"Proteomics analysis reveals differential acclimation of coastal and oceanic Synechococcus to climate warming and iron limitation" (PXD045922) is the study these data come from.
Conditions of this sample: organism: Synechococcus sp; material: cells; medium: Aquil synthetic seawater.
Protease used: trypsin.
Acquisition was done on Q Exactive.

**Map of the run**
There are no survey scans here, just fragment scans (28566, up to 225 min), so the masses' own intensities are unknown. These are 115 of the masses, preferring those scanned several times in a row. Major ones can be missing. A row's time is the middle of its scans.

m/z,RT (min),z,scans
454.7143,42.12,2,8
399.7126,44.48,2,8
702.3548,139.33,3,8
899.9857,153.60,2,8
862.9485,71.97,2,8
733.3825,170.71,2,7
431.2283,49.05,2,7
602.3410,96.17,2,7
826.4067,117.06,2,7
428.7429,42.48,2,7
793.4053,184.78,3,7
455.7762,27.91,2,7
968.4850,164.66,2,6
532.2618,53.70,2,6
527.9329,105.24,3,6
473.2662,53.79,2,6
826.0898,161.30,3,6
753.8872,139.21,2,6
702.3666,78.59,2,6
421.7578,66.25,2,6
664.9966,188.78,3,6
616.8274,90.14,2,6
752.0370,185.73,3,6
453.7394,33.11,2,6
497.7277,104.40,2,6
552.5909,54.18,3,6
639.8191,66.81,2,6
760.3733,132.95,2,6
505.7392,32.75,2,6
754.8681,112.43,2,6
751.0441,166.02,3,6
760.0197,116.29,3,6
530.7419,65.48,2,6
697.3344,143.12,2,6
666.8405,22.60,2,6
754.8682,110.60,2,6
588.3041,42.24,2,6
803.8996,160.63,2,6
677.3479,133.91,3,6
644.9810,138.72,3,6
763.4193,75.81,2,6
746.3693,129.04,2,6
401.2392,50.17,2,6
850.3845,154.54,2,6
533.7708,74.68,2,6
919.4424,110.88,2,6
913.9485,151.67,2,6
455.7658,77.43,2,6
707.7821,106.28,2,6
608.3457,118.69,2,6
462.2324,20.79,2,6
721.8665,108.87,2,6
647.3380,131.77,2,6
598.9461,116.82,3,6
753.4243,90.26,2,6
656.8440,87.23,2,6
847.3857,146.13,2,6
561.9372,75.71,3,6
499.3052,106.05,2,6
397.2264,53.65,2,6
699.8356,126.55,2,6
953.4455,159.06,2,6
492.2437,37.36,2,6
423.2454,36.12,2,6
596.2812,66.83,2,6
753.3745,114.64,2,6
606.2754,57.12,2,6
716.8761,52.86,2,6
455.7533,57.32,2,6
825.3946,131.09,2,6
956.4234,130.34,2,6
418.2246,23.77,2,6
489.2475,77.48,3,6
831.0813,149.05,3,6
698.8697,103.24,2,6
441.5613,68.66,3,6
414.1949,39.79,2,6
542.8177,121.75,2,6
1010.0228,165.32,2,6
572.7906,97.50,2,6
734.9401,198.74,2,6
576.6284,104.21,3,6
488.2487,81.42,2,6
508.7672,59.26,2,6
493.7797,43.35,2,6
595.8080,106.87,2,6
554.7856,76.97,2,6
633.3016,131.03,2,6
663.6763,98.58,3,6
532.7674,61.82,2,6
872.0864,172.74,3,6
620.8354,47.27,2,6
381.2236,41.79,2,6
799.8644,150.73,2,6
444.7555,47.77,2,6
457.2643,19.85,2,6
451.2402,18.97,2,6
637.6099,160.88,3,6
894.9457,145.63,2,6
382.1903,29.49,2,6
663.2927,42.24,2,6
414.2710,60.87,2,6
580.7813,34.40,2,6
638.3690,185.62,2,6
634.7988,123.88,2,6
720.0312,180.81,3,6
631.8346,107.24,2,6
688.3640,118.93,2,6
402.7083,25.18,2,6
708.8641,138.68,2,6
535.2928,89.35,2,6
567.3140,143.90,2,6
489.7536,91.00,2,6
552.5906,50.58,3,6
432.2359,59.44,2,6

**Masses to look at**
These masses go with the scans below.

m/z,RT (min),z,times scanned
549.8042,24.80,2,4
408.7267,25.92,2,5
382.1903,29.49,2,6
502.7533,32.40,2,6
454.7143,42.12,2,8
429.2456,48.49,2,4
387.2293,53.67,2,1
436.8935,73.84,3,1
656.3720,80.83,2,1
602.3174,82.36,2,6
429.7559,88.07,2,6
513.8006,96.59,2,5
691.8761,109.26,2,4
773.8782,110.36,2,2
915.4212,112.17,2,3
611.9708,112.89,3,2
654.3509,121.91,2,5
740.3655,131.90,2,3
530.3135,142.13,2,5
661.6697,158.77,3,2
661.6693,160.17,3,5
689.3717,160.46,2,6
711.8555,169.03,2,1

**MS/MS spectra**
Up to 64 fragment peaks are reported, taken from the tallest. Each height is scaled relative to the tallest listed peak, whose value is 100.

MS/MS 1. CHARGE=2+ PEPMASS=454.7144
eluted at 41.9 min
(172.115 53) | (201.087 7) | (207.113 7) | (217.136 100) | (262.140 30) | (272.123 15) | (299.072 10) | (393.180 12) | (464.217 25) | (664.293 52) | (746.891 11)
Possible sequences: {"MIAEAMDK": "very high, 99%"}
Annotation: y_2 262.140 | y_3 393.180 | y_4 464.217 | y_6 664.293 | a_2 217.136 | internal AE 201.087 | internal AEA 272.123

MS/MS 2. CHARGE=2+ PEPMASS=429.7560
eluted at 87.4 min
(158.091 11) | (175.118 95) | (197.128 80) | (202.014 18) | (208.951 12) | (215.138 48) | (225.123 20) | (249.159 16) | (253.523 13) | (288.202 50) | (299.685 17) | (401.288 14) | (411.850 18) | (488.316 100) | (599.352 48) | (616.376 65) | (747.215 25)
Possible sequences: {"ELQSLLR": "very high, 99%"}
Annotation: y_1 175.118 | y_2 288.202 | y_3 401.288 | y_4 488.316 | y_5 616.376 | y_1-17 158.091 | y_5-17 599.352 | y_5-18^2+ 299.685 | b_2-18 225.123 | a_2 215.138

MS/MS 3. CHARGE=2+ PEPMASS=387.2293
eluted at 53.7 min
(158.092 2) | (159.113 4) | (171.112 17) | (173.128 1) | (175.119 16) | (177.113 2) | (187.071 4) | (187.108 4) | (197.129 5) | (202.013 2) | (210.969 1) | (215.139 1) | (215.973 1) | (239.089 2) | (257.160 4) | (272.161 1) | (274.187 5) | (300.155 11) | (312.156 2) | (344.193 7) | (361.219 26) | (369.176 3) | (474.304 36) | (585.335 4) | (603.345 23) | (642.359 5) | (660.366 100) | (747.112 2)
Possible sequences: {"LGEISVR": "very high, 99%"}
Annotation: y_1 175.119 | y_2 274.187 | y_3 361.219 | y_4 474.304 | y_5 603.345 | y_6 660.366 | b_2 171.112 | b_3 300.155 | y_1-17 158.092 | y_2-17 257.160 | y_3-17 344.193 | y_5-18 585.335 | y_6-18 642.359 | a_3 272.161 | internal SV-28 159.113 | internal GE 187.071 | internal SV 187.108

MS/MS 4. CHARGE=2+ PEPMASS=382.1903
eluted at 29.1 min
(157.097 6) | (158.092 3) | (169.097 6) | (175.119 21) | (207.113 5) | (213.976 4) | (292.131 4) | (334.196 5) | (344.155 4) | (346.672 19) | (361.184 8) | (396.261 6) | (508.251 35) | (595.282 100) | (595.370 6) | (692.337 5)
Possible sequences: {"APSFGER": "very high, 99%"}
Annotation: y_1 175.119 | y_3 361.184 | y_4 508.251 | y_5 595.282 | y_6 692.337 | y_6^2+ 346.672 | b_2 169.097 | y_1-17 158.092 | y_3-17 344.155 | internal SFG 292.131

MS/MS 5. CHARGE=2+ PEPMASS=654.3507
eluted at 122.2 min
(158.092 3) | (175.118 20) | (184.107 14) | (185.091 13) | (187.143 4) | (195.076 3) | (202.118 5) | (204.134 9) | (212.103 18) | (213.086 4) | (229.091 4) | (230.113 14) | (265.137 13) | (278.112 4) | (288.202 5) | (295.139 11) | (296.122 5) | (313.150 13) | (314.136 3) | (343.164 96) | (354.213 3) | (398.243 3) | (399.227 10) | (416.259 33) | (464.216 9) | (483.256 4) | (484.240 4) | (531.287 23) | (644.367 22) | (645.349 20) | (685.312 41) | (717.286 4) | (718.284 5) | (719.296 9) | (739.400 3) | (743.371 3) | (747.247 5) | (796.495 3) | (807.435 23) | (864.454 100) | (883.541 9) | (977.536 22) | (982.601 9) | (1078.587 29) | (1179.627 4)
Possible sequences: {"QTTLGYIDQLR": "very high, 99%"}
Annotation: y_1 175.118 | y_2 288.202 | y_3 416.259 | y_4 531.287 | y_5 644.367 | y_6 807.435 | y_7 864.454 | y_8 977.536 | y_9 1078.587 | y_10 1179.627 | b_2 230.113 | y_1-17 158.092 | b_2-18 212.103 | b_2-17 213.086 | b_3-18 313.150 | b_3-17 314.136 | b_5-18 483.256 | b_5-17 484.240 | a_2 202.118 | precursor-18^2+ 645.349

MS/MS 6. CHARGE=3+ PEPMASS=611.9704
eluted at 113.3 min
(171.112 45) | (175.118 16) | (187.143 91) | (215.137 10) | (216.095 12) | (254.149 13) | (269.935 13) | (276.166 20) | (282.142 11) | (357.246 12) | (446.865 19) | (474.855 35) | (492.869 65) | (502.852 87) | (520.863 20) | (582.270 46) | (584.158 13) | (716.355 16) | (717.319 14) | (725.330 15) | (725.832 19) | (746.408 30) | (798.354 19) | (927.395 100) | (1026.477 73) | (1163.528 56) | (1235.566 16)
Possible sequences: {"GITINTAHVEYETETR": "very high, 99%"}
Annotation: y_1 175.118 | y_2 276.166 | y_6 798.354 | y_7 927.395 | y_8 1026.477 | y_9 1163.528 | y_9^2+ 582.270 | y_12^2+ 725.330 | b_2 171.112 | b_3-18 254.149 | internal IT-28 187.143 | internal IT 215.137 | internal NT 216.095 | y_12^2+ isotope 725.832

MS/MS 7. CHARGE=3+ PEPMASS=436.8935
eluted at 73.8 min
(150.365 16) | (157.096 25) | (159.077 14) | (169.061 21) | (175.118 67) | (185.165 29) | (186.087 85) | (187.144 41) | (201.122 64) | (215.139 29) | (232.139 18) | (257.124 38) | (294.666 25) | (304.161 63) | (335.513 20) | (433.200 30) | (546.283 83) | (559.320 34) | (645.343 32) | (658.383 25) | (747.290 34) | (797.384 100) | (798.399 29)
Possible sequences: {"GVGQAVNHIEER": "very high, 99%"}
Annotation: y_1 175.118 | y_2 304.161 | y_3 433.200 | y_4 546.283 | y_6 797.384 | b_2 157.096 | internal GQA 257.124

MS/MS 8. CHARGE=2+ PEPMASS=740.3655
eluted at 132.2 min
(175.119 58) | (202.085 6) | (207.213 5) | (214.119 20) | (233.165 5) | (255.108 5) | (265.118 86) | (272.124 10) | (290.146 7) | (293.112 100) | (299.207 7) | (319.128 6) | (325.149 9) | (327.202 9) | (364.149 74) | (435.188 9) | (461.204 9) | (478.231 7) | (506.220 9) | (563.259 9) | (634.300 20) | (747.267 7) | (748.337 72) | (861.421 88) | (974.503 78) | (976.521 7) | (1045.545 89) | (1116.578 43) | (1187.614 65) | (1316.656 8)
Possible sequences: {"YEAAALLNAC[+57.0215]LDR": "very high, 99%"}
Annotation: y_1 175.119 | y_2 290.146 | y_4 563.259 | y_5 634.300 | y_6 748.337 | y_7 861.421 | y_8 974.503 | y_9 1045.545 | y_10 1116.578 | y_11 1187.614 | y_12 1316.656 | b_2 293.112 | b_3 364.149 | b_4 435.188 | b_5 506.220 | a_2 265.118 | a_5 478.231 | internal AAA 214.119 | internal EAA 272.124 | internal AAAL 327.202

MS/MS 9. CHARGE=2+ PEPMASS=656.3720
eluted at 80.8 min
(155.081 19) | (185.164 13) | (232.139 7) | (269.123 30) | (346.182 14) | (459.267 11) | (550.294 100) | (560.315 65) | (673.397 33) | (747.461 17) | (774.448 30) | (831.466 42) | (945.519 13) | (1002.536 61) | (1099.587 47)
Possible sequences: {"LVPGNGTITINGR": "very high, 99%"}
Annotation: y_2 232.139 | y_3 346.182 | y_4 459.267 | y_5 560.315 | y_6 673.397 | y_7 774.448 | y_8 831.466 | y_9 945.519 | y_10 1002.536 | y_11 1099.587 | y_11^2+ 550.294 | a_2 185.164 | internal PG 155.081 | internal PGN 269.123

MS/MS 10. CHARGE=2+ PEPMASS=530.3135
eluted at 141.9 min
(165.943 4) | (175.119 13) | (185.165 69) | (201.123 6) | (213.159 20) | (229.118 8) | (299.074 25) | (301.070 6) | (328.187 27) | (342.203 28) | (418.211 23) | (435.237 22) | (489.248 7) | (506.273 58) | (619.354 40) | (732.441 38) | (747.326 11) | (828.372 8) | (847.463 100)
Possible sequences: {"VIDLLAPYR": "very high, 99%"}
Annotation: y_1 175.119 | y_3 435.237 | y_4 506.273 | y_5 619.354 | y_6 732.441 | y_7 847.463 | b_2 213.159 | b_3 328.187 | y_3-17 418.211 | y_4-17 489.248 | a_2 185.165 | internal ID-28 201.123 | internal ID 229.118 | internal IDL 342.203

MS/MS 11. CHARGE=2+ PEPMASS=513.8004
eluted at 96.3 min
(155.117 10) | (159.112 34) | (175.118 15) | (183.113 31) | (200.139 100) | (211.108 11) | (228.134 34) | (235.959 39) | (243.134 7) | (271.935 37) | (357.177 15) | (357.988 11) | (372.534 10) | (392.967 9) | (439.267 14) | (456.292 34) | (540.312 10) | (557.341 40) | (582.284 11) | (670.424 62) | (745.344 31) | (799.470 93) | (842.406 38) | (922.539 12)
Possible sequences: {"NLEITPALR": "very high, 99%"}
Annotation: y_1 175.118 | y_4 456.292 | y_5 557.341 | y_6 670.424 | y_7 799.470 | b_2 228.134 | b_3 357.177 | y_4-17 439.267 | y_5-17 540.312 | b_2-17 211.108 | a_2 200.139 | internal LE 243.134

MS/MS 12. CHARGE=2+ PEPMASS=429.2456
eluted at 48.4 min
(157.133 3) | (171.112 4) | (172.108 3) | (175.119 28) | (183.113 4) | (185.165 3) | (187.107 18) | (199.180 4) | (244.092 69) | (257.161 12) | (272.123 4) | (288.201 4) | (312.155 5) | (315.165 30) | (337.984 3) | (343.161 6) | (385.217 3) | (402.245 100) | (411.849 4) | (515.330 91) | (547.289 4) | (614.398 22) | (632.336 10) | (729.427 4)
Possible sequences: {"AGDVIGAVR": "very high, 99%"}
Annotation: y_1 175.119 | y_4 402.245 | y_5 515.330 | y_6 614.398 | y_7 729.427 | b_3 244.092 | b_4 343.161 | y_2-17 257.161 | y_4-17 385.217 | a_4 315.165 | internal IG 171.112 | internal GDV 272.123

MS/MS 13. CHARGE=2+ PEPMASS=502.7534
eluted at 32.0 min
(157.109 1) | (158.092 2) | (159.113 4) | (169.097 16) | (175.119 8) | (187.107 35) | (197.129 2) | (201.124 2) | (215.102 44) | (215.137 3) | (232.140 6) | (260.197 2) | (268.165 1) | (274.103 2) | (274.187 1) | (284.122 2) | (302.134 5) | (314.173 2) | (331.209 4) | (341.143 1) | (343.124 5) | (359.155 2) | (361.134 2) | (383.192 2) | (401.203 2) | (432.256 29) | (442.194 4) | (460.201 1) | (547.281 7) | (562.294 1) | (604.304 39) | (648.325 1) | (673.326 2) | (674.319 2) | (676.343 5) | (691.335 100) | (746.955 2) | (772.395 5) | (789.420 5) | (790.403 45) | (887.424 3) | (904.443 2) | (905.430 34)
Possible sequences: {"VDVSGDTVGR": "very high, 99%"}
Annotation: y_1 175.119 | y_2 232.140 | y_3 331.209 | y_4 432.256 | y_5 547.281 | y_6 604.304 | y_7 691.335 | y_8 790.403 | y_9 905.430 | b_2 215.102 | b_3 314.173 | b_4 401.203 | y_1-18 157.109 | y_1-17 158.092 | y_7-18 673.326 | y_8-18 772.395 | y_9-18 887.424 | b_4-18 383.192 | a_2 187.107 | internal TV 201.124 | internal GDT 274.103 | internal DVS-18 284.122 | internal DVS 302.134 | internal DVSG 359.155 | internal SGDT 361.134

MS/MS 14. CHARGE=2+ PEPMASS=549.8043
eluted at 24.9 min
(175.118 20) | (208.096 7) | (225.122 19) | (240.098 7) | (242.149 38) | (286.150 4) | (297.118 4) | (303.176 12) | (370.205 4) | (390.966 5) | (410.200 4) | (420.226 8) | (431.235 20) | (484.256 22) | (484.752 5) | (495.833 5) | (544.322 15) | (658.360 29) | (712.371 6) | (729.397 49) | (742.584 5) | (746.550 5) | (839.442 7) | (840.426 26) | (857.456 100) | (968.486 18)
Possible sequences: {"LQQANLQQR": "very high, 99%"}
Annotation: y_1 175.118 | y_2 303.176 | y_3 431.235 | y_4 544.322 | y_5 658.360 | y_6 729.397 | y_7 857.456 | b_2 242.149 | b_3 370.205 | y_2-17 286.150 | y_6-17 712.371 | y_7-17 840.426 | y_8-17 968.486 | y_8-17^2+ 484.752 | b_2-17 225.122

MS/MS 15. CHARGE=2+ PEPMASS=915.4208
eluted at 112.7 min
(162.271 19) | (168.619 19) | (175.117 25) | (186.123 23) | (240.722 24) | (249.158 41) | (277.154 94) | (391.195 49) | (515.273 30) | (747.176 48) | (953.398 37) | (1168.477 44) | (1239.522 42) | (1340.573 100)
Possible sequences: {"YLNVTANTPEEMYER": "very high, 99%"}
Annotation: y_1 175.117 | y_7 953.398 | y_9 1168.477 | y_10 1239.522 | y_11 1340.573 | b_2 277.154 | b_3 391.195 | a_2 249.158

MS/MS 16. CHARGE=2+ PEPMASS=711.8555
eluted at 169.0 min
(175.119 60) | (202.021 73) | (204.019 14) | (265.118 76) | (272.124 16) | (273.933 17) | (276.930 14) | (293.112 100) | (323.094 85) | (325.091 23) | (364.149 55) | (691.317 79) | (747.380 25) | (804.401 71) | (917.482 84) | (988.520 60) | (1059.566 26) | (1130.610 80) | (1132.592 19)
Relative to scan 8, the neutral mass is about 57.02 Da lighter. Shared peaks include scan 8's b_2, b_3 and y_1. Moved by the same mass: scan 8's y_6 to 691.317, y_7 to 804.401, y_9 to 988.520, y_10 to 1059.566, y_11 to 1130.610.
Possible sequences: {"YEAAALLNACLDR": "very high, 99%"}
Annotation: y_1 175.119 | y_6 691.317 | y_7 804.401 | y_9 988.520 | y_10 1059.566 | y_11 1130.610 | b_2 293.112 | b_3 364.149 | b_9 917.482 | a_2 265.118 | internal EAA 272.124

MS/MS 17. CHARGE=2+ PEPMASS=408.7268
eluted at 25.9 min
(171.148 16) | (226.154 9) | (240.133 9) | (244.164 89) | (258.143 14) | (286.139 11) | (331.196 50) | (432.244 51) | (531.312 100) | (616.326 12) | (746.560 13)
Possible sequences: {"DGIVTSPK": "very high, 99%"}
Annotation: y_2 244.164 | y_3 331.196 | y_4 432.244 | y_5 531.312 | b_3 286.139 | y_2-18 226.154 | a_3 258.143

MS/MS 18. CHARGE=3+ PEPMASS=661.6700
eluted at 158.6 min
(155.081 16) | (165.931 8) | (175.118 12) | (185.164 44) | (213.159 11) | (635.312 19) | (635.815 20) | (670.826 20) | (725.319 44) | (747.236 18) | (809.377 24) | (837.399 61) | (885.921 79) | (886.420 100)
Possible sequences: {"LVPGFEAPVNLVYSEGNR, carrying a sodium ion in place of a proton (+21.982 Da) at an undetermined site": "low, 40%", "something else": "low, 60%"}
Annotation: y_1 175.118 | y_11^2+ 635.312 | y_12^2+ 670.826 | y_15^2+ 837.399 | y_16^2+ 885.921 | b_2 213.159 | a_2 185.164 | internal PG 155.081 | y_11^2+ isotope 635.815 | y_16^2+ isotope 886.420

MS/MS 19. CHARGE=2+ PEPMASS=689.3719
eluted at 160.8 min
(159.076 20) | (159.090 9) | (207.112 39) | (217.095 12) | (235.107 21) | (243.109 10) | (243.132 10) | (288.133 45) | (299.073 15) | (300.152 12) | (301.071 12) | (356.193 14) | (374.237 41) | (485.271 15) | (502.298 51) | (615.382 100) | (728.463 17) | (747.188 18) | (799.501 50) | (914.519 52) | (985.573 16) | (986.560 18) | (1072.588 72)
Possible sequences: {"ASFSADALLQNLK": "very high, 99%"}
Annotation: y_3 374.237 | y_4 502.298 | y_5 615.382 | y_6 728.463 | y_7 799.501 | y_8 914.519 | y_9 985.573 | y_10 1072.588 | b_2 159.076 | y_4-17 485.271 | b_3-18 288.133 | internal SF-28 207.112 | internal SF-18 217.095 | internal SF 235.107 | internal QN 243.109 | internal DAL 300.152 | internal LQN 356.193

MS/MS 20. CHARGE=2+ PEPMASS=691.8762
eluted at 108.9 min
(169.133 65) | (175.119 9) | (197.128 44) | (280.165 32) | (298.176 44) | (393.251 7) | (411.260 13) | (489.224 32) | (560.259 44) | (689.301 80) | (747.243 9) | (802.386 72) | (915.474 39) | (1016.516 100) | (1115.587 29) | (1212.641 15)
Possible sequences: {"AVPVTLIEAGPC[+57.0215]R": "very high, 99%"}
Annotation: y_1 175.119 | y_4 489.224 | y_5 560.259 | y_6 689.301 | y_7 802.386 | y_8 915.474 | y_9 1016.516 | y_10 1115.587 | y_11 1212.641 | internal VP-28 169.133 | internal VP 197.128 | internal PVT-18 280.165 | internal PVT 298.176 | internal PVTL 411.260

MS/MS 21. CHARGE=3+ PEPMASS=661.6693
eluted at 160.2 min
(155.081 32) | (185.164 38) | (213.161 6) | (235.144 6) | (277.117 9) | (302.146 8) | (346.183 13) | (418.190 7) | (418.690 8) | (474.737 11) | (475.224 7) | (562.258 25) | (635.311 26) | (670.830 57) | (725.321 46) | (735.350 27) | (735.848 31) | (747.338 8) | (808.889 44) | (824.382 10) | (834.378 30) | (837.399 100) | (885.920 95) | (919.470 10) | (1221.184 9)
Possible sequences: no confident match

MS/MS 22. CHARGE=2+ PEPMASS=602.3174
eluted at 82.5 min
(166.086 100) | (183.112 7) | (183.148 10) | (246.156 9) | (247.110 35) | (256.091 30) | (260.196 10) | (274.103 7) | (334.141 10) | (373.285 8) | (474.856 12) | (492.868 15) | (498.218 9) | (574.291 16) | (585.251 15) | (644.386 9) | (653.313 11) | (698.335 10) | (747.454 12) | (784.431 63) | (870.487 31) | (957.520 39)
Possible sequences: {"VM[+15.9949]SPEAEAILK": "very high, 99%"}
Annotation: y_2 260.196 | y_8 870.487 | y_9 957.520 | b_2 247.110 | b_3 334.141 | b_2-64 183.112 | internal PEAEA 498.218

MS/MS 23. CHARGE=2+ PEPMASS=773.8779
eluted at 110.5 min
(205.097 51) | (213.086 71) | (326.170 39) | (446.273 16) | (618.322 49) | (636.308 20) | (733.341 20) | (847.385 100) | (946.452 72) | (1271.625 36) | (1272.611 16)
Possible sequences: {"FGAPDIVNDGDSIAR": "very high, 99%"}
Annotation: y_4 446.273 | y_6 618.322 | y_7 733.341 | y_8 847.385 | y_9 946.452 | y_12 1271.625 | y_12^2+ 636.308 | b_2 205.097 | internal PD 213.086 | internal PDI 326.170

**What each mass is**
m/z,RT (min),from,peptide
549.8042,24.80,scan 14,LQQANLQQR
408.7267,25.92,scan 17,DGIVTSPK
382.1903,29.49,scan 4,APSFGER
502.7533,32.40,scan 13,VDVSGDTVGR
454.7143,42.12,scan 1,MIAEAMDK
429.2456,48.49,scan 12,AGDVIGAVR
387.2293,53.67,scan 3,LGEISVR
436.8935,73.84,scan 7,GVGQAVNHIEER
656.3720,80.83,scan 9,LVPGNGTITINGR
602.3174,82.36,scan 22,VM[+15.9949]SPEAEAILK
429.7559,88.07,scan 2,ELQSLLR
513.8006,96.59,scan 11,NLEITPALR
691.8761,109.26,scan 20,AVPVTLIEAGPC[+57.0215]R
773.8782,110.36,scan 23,FGAPDIVNDGDSIAR
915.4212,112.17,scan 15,YLNVTANTPEEMYER
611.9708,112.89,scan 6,GITINTAHVEYETETR
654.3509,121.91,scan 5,QTTLGYIDQLR
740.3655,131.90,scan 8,YEAAALLNAC[+57.0215]LDR
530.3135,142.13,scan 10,VIDLLAPYR
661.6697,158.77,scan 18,LVPGFEAPVNLVYSEGNR with a sodium ion in place of a proton (+21.982 Da) (unlocalised) (only a guess)
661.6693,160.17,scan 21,unassigned
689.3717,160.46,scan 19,ASFSADALLQNLK
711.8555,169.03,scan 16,YEAAALLNACLDR